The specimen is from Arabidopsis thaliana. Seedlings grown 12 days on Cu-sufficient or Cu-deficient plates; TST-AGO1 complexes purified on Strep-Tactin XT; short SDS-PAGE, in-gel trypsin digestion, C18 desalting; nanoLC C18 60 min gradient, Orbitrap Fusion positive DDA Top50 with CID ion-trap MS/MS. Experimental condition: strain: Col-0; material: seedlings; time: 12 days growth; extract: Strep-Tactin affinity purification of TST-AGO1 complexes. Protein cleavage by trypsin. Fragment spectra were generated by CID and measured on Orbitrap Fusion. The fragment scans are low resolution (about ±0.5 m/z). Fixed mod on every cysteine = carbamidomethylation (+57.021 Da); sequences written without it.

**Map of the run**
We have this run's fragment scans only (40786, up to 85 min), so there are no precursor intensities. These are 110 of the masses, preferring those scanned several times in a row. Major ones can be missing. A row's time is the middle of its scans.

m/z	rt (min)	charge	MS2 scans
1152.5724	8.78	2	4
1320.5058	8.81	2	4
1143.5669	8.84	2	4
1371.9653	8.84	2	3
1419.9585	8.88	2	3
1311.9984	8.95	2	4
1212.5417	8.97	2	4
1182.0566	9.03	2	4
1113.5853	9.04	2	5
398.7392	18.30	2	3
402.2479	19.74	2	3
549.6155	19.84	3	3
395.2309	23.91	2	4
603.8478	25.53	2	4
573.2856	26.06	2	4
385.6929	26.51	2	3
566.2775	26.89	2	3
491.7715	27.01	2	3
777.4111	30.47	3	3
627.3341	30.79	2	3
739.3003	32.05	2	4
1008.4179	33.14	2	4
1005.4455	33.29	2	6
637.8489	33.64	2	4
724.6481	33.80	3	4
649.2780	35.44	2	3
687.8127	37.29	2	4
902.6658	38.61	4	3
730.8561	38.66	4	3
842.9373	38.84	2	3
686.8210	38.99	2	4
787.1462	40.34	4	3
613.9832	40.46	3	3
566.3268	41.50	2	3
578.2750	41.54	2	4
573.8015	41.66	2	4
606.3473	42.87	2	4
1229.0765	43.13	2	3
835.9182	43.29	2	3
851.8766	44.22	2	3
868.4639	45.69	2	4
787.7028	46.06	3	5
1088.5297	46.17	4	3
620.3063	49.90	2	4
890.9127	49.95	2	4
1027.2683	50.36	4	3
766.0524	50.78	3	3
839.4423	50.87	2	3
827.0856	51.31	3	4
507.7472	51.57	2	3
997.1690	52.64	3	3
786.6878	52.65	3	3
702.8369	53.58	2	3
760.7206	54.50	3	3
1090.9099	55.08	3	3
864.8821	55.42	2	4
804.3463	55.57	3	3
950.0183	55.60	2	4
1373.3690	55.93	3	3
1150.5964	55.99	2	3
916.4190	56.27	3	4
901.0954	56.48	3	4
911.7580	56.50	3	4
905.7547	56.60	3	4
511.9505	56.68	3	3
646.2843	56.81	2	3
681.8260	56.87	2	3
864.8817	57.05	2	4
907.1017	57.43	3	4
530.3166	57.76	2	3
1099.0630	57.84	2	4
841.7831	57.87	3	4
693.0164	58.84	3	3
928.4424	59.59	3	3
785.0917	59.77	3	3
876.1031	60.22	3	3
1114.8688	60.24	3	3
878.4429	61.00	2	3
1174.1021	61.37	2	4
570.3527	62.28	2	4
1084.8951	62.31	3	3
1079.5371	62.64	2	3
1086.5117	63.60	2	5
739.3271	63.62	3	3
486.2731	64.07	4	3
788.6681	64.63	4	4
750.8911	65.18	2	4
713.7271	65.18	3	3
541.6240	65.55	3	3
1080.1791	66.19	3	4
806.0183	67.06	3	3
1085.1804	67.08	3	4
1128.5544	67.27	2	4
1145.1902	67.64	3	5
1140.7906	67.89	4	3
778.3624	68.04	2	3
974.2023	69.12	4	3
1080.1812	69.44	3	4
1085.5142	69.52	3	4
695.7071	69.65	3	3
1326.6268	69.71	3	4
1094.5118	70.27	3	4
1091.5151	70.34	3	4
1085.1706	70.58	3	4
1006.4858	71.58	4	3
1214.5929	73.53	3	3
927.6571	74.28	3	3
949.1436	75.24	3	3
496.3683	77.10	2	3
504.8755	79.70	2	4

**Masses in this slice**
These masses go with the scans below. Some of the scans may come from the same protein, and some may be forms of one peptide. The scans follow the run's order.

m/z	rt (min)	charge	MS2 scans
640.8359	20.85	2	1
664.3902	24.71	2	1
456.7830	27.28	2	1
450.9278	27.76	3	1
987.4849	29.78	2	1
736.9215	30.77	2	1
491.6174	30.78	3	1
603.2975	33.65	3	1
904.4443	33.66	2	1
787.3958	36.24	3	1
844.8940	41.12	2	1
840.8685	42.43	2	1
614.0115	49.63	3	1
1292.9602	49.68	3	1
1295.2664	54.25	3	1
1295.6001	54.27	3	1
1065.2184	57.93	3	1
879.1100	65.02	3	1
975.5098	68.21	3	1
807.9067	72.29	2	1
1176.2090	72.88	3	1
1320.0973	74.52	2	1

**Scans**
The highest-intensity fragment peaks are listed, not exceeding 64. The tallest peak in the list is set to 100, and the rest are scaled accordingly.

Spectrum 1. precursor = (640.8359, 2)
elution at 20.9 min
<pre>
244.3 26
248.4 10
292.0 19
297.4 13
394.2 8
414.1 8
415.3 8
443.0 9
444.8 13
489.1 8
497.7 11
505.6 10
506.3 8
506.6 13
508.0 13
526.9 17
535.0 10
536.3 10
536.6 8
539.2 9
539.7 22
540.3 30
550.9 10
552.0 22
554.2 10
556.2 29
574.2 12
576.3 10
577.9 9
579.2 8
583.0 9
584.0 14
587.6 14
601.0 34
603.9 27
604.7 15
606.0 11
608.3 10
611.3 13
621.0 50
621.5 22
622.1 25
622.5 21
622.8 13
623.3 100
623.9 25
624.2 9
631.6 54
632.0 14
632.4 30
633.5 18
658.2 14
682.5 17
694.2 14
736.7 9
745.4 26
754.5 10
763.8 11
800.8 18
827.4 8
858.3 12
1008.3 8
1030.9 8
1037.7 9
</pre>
Candidate peptides: {"LAHTLSQDGNPK": "confident, 99%"}
Peak assignments: 244.3: y2 | 658.2: y6 | 745.4: y7 | 858.3: y8 | 536.3: b5 | 623.3: b6 | 1037.7: b10 | 631.6: precursor-H2O++

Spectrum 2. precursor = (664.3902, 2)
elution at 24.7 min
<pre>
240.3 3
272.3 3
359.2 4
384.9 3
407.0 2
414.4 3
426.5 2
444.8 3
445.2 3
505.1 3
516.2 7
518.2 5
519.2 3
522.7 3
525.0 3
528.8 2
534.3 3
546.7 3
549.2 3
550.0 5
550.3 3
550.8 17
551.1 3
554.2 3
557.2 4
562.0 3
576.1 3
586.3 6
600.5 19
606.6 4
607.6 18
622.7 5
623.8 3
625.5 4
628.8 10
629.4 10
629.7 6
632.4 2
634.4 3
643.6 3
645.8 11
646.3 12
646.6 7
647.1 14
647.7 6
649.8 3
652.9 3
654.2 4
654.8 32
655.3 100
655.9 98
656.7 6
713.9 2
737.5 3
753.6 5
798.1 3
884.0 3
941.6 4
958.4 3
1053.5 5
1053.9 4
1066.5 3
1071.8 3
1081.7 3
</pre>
Candidate peptides: {"LRDALNEQLKK": "probable, 85%"}
Peak assignments: 645.8: y5 | 655.3: precursor-H2O++

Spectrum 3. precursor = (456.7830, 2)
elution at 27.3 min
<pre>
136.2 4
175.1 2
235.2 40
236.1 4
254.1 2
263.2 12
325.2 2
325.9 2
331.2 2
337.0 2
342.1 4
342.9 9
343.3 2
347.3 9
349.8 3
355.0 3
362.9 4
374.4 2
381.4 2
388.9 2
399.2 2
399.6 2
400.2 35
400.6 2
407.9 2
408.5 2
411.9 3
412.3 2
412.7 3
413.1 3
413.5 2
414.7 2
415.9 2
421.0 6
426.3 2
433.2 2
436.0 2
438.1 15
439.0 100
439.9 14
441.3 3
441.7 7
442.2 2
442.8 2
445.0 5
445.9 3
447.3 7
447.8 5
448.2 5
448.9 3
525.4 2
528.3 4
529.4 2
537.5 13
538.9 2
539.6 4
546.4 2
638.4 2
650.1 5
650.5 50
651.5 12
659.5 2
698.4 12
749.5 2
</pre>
Candidate peptides: {"YVIYVKK": "probable, 95%"}
Peak assignments: 374.4: y3 | 537.5: y4 | 650.5: y5 | 263.2: b2 | 638.4: b5 | 235.2: a2 | 651.5: y5 iso1

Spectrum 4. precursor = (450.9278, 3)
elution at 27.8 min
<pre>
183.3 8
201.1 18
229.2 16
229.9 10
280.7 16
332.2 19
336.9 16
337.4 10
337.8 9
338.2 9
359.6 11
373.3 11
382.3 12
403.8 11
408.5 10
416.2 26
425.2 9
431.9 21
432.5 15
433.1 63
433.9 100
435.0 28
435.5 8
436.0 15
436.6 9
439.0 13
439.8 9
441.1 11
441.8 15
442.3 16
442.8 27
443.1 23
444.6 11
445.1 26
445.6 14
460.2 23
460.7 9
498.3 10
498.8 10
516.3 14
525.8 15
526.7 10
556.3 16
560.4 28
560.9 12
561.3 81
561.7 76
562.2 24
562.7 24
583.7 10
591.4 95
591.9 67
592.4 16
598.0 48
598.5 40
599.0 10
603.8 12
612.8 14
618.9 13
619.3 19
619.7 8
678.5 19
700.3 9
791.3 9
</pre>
Candidate peptides: {"GVYKETIDIGKK": "probable, 90%"}
Peak assignments: 332.2: y3 | 560.4: y5 | 337.4: y6++ | 516.3: y9++ | 598.0: y10++ | 678.5: b6 | 791.3: b7

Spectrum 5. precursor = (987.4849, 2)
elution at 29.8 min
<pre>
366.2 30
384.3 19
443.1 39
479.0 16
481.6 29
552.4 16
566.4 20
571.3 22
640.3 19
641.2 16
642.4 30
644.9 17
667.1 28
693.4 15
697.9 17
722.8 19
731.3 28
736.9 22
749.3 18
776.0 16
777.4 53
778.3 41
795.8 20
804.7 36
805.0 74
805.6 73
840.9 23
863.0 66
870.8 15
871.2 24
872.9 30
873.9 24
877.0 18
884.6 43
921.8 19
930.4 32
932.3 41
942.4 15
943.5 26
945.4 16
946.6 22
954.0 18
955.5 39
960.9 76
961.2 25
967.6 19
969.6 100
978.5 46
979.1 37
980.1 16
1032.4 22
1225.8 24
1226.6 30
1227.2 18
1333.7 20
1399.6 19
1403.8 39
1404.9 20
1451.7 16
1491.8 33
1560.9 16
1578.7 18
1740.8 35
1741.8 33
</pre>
Candidate peptides: {"YSDVQRPVSGSGVASSYSK": "probable, 90%"}
Peak assignments: 571.3: y5 | 642.4: y6 | 942.4: y10 | 1225.8: y13 | 805.0: y16++ | 366.2: b3 | 749.3: b6 | 945.4: b8 | 1032.4: b9 | 667.1: b13++ | 1403.8: b14 | 1740.8: b17 | 871.2: b17++ | 731.3: b6-H2O | 1560.9: b16-NH3 | 978.5: precursor-H2O++ | 1404.9: b14 iso1 | 1741.8: b17 iso1

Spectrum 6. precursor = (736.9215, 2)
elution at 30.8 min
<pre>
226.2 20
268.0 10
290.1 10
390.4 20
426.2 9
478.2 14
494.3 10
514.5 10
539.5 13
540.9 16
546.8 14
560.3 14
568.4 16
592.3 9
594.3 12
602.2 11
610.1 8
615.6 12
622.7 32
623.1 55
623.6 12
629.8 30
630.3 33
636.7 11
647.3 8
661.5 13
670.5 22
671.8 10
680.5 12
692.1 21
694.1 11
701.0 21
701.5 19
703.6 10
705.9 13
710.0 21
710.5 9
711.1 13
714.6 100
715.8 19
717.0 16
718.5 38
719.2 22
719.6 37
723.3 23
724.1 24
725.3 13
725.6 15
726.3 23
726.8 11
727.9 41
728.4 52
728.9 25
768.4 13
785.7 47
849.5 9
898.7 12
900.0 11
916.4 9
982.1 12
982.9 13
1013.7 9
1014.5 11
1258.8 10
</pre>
Candidate peptides: {"ITASSDLAPVKGSVK": "confident, 99%"}
Peak assignments: 390.4: y4 | 714.6: y7 | 785.7: y8 | 898.7: y9 | 1013.7: y10 | 1258.8: y13 | 630.3: y13++ | 680.5: y14++ | 670.5: b7-H2O | 727.9: precursor-H2O++

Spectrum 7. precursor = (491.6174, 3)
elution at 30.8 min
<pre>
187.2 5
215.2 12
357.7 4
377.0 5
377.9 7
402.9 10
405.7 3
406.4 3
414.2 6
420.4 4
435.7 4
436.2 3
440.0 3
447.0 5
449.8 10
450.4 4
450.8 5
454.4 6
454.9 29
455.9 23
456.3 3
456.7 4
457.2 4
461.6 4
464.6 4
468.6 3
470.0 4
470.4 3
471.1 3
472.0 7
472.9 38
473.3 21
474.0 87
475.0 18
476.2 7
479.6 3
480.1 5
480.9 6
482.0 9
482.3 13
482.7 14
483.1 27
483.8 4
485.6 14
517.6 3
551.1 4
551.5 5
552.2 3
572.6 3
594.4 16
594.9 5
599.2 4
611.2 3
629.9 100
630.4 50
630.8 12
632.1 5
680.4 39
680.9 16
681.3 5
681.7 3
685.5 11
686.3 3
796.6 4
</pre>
Candidate peptides: {"ITASSDLAPVKGSVK": "probable, 90%"}
Peak assignments: 449.8: y9++ | 594.4: y12++ | 629.9: y13++ | 680.4: y14++ | 215.2: b2 | 485.6: precursor-H2O+++

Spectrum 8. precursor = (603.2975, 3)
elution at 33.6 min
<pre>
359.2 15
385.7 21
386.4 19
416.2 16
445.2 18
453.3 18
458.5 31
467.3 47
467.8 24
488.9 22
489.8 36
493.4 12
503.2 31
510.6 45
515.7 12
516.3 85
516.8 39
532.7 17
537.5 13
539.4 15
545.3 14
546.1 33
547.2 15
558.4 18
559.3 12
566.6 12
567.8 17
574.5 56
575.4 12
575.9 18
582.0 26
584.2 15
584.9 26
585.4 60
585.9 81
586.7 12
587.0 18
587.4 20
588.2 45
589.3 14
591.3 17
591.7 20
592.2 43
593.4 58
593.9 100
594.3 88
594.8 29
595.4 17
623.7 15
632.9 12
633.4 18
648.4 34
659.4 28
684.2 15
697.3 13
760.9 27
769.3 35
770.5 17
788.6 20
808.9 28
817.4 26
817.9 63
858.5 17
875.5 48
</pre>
Candidate peptides: {"SGPRPQFYSEDQQIR": "confident, 99%"}
Peak assignments: 416.2: y3 | 659.4: y5 | 788.6: y6 | 875.5: y7 | 593.4: y9++ | 574.5: y14+++ | 385.7: b7++ | 467.3: b8++ | 632.9: b11++ | 760.9: b13++ | 817.4: b14++

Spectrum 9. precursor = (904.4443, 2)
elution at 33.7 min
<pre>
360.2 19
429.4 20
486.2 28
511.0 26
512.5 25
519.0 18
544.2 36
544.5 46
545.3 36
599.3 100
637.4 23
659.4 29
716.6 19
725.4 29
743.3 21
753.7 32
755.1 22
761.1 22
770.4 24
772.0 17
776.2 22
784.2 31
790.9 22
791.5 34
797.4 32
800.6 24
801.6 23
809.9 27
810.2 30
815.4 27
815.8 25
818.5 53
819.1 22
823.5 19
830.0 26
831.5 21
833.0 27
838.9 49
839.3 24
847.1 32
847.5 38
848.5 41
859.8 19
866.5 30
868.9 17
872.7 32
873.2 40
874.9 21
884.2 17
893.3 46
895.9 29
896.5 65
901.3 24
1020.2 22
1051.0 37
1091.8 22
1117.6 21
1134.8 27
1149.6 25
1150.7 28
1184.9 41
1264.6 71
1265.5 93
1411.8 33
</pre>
Candidate peptides: {"SGPRPQFYSEDQQIR": "probable, 90%"}
Peak assignments: 544.5: y4 | 659.4: y5 | 784.2: y12++ | 770.4: b7 | 1149.6: b10 | 1264.6: b11 | 511.0: b9++ or y8-H2O++

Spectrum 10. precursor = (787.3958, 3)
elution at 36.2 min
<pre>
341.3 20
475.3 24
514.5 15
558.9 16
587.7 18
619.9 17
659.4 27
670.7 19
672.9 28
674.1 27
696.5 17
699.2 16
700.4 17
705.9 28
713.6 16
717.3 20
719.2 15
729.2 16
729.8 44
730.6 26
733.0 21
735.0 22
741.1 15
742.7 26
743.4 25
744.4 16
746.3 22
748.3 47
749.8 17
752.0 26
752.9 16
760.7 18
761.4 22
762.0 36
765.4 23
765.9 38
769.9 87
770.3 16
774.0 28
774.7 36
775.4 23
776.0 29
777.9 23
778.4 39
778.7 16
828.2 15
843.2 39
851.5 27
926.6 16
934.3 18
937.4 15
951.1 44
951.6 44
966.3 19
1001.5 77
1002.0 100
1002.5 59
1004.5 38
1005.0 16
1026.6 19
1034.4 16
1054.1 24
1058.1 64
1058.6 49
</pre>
Candidate peptides: {"NMLTAQGREDQNQNTAISIQK": "confident, 99%"}
Peak assignments: 475.3: y4 | 951.1: y17++ | 1058.1: y19++ | 558.9: y10++ or b10++ | 659.4: y6 or b6 | 851.5: b15++ or y15++ | 1001.5: b9 or y18++

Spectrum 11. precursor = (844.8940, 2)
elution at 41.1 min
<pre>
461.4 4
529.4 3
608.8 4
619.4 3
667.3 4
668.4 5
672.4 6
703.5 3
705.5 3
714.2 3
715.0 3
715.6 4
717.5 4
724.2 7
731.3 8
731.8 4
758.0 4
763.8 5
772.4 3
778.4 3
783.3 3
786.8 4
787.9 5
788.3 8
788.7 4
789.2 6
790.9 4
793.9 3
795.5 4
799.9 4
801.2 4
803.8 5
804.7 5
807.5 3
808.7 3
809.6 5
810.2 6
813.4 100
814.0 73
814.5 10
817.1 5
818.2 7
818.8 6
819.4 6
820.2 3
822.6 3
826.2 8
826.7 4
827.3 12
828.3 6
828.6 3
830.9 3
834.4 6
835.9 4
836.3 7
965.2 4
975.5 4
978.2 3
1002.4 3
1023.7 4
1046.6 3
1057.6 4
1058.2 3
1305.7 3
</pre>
Candidate peptides: unidentified

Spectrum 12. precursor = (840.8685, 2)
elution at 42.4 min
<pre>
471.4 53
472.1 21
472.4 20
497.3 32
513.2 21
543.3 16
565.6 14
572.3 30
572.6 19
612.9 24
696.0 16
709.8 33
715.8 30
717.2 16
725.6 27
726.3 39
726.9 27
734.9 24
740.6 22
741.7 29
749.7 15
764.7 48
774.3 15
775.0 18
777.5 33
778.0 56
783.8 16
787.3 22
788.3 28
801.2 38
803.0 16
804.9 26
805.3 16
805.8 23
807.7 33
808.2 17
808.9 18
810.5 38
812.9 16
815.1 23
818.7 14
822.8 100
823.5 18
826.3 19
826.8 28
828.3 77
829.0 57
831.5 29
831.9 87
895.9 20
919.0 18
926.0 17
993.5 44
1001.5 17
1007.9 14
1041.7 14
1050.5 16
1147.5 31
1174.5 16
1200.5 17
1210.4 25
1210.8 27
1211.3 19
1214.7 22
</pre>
Candidate peptides: {"(ac)-MEGSGGDSGSMATPVQK": "possible, 60%"}
Peak assignments: 471.4: y4 | 572.3: y5 | 1210.4: b13 | 543.3: b6-H2O | 831.9: precursor-H2O++

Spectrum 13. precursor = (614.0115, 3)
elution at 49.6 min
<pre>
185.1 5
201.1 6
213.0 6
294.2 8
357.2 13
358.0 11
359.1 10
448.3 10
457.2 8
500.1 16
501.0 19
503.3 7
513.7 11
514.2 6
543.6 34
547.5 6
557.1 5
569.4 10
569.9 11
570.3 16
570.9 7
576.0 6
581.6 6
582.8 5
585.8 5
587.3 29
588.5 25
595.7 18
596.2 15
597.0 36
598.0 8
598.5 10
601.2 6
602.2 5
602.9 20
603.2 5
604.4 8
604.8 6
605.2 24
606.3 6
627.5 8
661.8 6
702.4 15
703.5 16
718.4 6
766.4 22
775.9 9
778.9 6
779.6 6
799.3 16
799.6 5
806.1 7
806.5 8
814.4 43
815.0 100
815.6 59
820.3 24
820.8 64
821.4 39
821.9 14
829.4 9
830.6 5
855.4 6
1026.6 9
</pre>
Candidate peptides: {"VIAATNRADILDPALMR": "probable, 90%"}
Peak assignments: 587.3: y5 | 294.2: y5++ | 702.4: y6 | 815.6: y7 | 778.9: y14++ | 814.4: y15++ | 543.6: y15+++ | 213.0: b2 | 569.9: b11++ | 185.1: a2

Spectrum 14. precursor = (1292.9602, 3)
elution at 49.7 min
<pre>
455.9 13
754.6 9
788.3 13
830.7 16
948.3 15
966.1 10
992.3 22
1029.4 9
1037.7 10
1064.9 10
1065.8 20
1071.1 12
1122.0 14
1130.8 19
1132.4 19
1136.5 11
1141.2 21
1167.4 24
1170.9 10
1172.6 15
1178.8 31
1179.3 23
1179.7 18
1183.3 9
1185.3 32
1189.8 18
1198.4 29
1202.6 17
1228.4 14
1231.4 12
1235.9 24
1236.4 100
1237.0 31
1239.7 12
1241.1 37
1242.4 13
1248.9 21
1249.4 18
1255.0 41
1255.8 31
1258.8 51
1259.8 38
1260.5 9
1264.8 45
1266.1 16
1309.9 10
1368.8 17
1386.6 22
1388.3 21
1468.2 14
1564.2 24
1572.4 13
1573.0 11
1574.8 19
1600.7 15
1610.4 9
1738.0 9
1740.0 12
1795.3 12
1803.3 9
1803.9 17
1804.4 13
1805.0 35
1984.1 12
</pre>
Candidate peptides: {"GSNGSAPVKPTNQATLNTSSNLYGMGAPGGGLAAGYQDPR": "possible, 60%"}
Peak assignments: 1258.8: y13 | 1386.6: y15 | 1574.8: y17 | 1600.7: b35++ | 1803.3: b38++ | 1237.0: b25-H2O++ | 788.3: y7-H2O or y17++ | 1309.9: b14 or b27++ | 1738.0: y35++ or y18 | 1259.8: y13 iso1

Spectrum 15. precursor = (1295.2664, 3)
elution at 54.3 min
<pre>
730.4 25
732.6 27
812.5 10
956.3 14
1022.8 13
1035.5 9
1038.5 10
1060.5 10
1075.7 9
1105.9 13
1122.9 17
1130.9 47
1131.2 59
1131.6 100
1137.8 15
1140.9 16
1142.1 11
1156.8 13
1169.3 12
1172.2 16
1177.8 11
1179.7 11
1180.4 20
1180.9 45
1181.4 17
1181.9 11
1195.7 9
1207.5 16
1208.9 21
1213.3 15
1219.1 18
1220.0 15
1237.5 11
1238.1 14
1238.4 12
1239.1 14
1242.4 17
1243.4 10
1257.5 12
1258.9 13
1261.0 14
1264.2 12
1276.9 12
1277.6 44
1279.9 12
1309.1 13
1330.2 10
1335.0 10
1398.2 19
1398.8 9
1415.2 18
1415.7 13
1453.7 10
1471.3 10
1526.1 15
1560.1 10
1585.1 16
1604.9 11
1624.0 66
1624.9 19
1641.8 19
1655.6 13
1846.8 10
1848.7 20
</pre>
Candidate peptides: {"AVYDQYGEEGLKGNVPPPNAATSGASYFSTGDGSSSFR": "possible, 60%"}
Peak assignments: 1131.2: y23++ | 1180.9: y24++ | 1237.5: y25++ | 1330.2: y27++ | 1415.2: y29++ | 1624.0: b15 | 1208.9: b24++ | 1207.5: b11-H2O | 812.5: y8 or b15++ | 1624.9: b15 iso1

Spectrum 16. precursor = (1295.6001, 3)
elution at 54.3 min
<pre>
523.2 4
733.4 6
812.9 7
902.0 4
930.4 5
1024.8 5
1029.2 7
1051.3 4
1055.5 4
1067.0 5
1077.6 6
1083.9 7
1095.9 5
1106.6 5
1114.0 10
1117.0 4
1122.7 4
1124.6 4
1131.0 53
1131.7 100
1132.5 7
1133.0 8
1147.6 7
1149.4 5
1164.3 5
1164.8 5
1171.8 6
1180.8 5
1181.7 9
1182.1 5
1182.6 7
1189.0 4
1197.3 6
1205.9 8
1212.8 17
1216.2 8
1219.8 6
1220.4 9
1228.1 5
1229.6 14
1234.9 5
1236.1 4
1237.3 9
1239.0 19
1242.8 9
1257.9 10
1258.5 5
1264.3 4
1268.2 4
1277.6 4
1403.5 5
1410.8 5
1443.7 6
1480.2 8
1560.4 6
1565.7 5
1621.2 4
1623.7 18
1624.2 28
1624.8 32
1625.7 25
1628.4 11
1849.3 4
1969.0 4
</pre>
Candidate peptides: {"AVYDQYGEEGLKGNVPPPNAATSGASYFSTGDGSSSFR selected as M+1": "unlikely, 30%", "AVYDQYGEEGLKGN(deam)VPPPNAATSGASYFSTGDGSSSFR": "unlikely, 20%", "ESASTRTTTLQHEM(ox)STMQDSTSSIKAEWSIHMEK": "unlikely, 5%"}
Peak assignments for the first candidate: 1147.6: y11 | 1131.0: y23++ | 1239.0: y36+++ | 1055.5: b9 | 1410.8: b13 | 1623.7: b15

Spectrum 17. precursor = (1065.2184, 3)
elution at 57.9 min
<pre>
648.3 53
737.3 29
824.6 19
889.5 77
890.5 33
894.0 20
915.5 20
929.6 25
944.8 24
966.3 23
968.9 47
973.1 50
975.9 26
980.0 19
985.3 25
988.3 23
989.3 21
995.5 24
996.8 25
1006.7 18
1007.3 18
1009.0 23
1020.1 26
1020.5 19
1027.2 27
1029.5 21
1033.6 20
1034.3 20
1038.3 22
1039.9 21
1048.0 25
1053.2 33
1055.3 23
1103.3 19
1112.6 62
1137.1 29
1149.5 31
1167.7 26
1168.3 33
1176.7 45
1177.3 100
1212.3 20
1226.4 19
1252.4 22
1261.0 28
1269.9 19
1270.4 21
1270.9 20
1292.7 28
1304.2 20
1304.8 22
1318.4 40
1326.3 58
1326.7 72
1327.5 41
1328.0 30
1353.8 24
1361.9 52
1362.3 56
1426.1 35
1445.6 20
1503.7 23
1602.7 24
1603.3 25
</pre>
Candidate peptides: {"LGATQANSVQSADAISAYQQ(deam)ALDLKPNYVR": "possible, 45%", "LGATQANSVQSADAISAYQ(deam)QALDLKPNYVR": "unlikely, 35%", "LGATQANSVQSADAISAYQQALDLKPN(deam)YVR": "unlikely, 5%"}
Peak assignments for the first candidate: 648.3: y5 | 889.5: y7 | 1445.6: y12 | 975.9: y17++ | 1033.6: y18++ | 1112.6: y20++ | 1176.7: y21++ | 1226.4: y22++ | 1269.9: y23++ | 1326.7: y24++ | 1362.3: y25++ | 1426.1: y26++ | 890.5: y7 iso1

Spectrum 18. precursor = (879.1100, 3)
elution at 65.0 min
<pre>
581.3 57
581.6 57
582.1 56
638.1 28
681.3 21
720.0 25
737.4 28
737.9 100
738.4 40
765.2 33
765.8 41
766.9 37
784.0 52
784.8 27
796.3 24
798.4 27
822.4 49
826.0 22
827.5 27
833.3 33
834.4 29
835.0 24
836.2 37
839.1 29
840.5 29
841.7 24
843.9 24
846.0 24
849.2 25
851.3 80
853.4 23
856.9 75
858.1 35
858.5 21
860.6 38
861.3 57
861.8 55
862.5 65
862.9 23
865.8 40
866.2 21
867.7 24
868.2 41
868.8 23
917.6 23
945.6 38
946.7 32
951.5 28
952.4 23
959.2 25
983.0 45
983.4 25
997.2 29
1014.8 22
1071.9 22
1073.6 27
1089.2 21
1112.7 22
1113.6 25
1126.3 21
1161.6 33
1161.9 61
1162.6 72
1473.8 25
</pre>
Candidate peptides: unidentified

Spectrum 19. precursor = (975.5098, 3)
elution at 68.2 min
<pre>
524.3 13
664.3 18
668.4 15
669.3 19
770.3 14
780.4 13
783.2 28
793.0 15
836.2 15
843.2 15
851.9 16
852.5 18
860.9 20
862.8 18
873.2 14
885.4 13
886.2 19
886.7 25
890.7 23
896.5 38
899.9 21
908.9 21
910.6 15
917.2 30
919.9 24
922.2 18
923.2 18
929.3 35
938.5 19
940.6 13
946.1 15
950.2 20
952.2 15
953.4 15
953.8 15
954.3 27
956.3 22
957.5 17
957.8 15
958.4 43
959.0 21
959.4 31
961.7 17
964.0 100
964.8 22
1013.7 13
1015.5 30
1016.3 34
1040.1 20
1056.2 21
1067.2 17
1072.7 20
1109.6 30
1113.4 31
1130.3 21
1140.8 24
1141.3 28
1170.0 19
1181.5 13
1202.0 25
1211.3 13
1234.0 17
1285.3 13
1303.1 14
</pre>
Candidate peptides: {"NLM(ox)LVGDGKDATIITGSLNVIDGSTTFR": "probable, 90%"}
Peak assignments: 524.3: y4 | 668.4: y6 | 783.2: y7 | 896.5: y8 | 1109.6: y10 | 1141.3: y22++ | 851.9: b17++ | 1113.4: b11-NH3 | 780.4: y23+++ or b15++

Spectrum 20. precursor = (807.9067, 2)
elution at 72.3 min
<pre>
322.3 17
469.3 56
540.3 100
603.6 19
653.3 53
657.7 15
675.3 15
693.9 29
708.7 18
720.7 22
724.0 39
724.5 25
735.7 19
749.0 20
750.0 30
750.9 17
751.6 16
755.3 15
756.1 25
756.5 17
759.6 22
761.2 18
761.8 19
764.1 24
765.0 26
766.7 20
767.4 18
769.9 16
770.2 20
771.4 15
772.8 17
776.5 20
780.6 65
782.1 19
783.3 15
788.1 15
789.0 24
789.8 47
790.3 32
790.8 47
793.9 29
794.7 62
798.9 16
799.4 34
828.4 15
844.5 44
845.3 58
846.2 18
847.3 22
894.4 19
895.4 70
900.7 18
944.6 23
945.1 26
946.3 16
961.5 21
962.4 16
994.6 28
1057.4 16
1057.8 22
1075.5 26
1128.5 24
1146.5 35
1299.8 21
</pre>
Candidate peptides: {"SVETSSEEILAFFR": "confident, 99%"}
Peak assignments: 469.3: y3 | 540.3: y4 | 653.3: y5 | 895.4: y7 | 1299.8: y11 | 1075.5: b10 | 1146.5: b11 | 1057.4: b10-H2O | 1128.5: b11-H2O | 798.9: precursor-H2O++

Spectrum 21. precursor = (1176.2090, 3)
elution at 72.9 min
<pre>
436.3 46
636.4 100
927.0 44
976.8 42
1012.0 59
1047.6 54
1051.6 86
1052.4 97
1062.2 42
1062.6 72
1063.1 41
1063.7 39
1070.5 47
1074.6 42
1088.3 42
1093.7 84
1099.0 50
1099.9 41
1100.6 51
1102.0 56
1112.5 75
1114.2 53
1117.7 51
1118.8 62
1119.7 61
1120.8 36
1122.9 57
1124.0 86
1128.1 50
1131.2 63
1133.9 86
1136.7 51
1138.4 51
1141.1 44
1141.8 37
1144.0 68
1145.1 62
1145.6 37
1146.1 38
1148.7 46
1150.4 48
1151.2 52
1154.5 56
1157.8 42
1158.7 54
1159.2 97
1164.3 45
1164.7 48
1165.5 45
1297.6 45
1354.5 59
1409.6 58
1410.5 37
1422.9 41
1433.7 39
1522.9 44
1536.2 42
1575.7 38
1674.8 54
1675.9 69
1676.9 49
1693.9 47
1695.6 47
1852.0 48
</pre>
Candidate peptides: {"MSKEVEDSELADVAAVSAGNNDEIGNMIAEAMSK selected as M+1": "unlikely, 25%", "MSKEVEDSELADVAAVSAGN(deam)NDEIGNMIAEAMSK": "unlikely, 25%", "MSKEVEDSELADVAAVSAGNNDEIGN(deam)MIAEAMSK": "unlikely, 20%", "MSKEVEDSELADVAAVSAGNN(deam)DEIGNMIAEAMSK": "unlikely, 10%"}
Peak assignments for the first candidate: 436.3: y4 | 636.4: y6 | 1051.6: y10 | 1164.7: y11 | 1522.9: y14 | 1693.9: y16 | 1852.0: y18 | 1154.5: y23++ | 1354.5: y27++ | 1148.7: b10 | 1433.7: b13 | 1575.7: b15 | 1674.8: b16

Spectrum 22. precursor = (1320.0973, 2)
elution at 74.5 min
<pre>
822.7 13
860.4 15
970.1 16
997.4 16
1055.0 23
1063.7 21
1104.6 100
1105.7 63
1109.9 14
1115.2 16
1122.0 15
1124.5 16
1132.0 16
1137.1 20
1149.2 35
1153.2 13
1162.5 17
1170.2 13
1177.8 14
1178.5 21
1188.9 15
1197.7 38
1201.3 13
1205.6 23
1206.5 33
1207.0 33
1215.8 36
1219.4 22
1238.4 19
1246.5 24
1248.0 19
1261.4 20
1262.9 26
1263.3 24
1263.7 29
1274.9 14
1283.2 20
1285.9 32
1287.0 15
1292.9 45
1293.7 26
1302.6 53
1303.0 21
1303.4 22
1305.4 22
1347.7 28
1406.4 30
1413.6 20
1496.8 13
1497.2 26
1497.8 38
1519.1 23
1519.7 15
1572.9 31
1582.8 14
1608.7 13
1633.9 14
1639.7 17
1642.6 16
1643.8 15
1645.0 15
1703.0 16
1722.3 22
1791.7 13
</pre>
Candidate peptides: {"SADDIFAEFFGFSTPFGGGGGGTGGQR": "possible, 60%"}
Peak assignments: 860.4: y11 | 1104.6: y13 | 1205.6: y14 | 1292.9: y15 | 1496.8: y17 | 822.7: y18++ | 1347.7: b12 | 1105.7: y13 iso1 | 1293.7: y15 iso1

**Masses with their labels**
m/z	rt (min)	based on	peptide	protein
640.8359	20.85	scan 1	LAHTLSQDGNPK	PEX5
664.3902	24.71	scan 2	LRDALNEQLKK	BZIP18
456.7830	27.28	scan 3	YVIYVKK	PME18 (or a close relative)
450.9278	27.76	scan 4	GVYKETIDIGKK	PME18
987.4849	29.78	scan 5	YSDVQRPVSGSGVASSYSK	ECT2
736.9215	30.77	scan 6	ITASSDLAPVKGSVK	PME18
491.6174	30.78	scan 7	ITASSDLAPVKGSVK	PME18
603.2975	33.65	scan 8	SGPRPQFYSEDQQIR	PEX5
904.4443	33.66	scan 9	SGPRPQFYSEDQQIR	PEX5
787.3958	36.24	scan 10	NMLTAQGREDQNQNTAISIQK	PME18
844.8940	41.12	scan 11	unlabelled	-
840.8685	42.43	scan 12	(ac)-MEGSGGDSGSMATPVQK (uncertain)	Glucose-1-phosphate adenylyltransferase (A0A7G2EAR0), if the peptide is right
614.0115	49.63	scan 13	VIAATNRADILDPALMR	RPT5A (or a close relative)
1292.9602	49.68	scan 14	GSNGSAPVKPTNQATLNTSSNLYGMGAPGGGLAAGYQDPR (uncertain)	ECT2, if the peptide is right
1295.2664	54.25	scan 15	AVYDQYGEEGLKGNVPPPNAATSGASYFSTGDGSSSFR (uncertain)	hypothetical protein (A0A178V4Q1), if the peptide is right
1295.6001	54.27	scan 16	AVYDQYGEEGLKGNVPPPNAATSGASYFSTGDGSSSFR selected as M+1 (only a guess)	hypothetical protein (A0A178V4Q1), if the peptide is right
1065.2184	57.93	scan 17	LGATQANSVQSADAISAYQQ(deam)ALDLKPNYVR (site uncertain)	PEX5
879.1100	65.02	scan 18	unlabelled	-
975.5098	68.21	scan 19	NLM(ox)LVGDGKDATIITGSLNVIDGSTTFR	PME18
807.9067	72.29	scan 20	SVETSSEEILAFFR	IAR4
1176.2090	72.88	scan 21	MSKEVEDSELADVAAVSAGNNDEIGNMIAEAMSK selected as M+1 (only a guess)	CPN60B1, if the peptide is right
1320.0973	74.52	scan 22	SADDIFAEFFGFSTPFGGGGGGTGGQR (uncertain)	hypothetical protein (A0A178V4Q1), if the peptide is right

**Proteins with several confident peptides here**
- Scans 1, 8, 9 and 17: 3 peptides of Peroxisome biogenesis protein 5 (PEX5, Q9FMA3). These scans cover residues 52-66, 303-314 and 630-659 of its 728 residues.
- Scans 3, 4, 6, 7, 10 and 19: 5 peptides of Pectinesterase/pectinesterase inhibitor 18 (PME18, Q1JPL7). These scans cover residues 275-293, 296-323, 421-441 and 444-458 of its 557 residues. 1 of the peptides could also come from a close relative.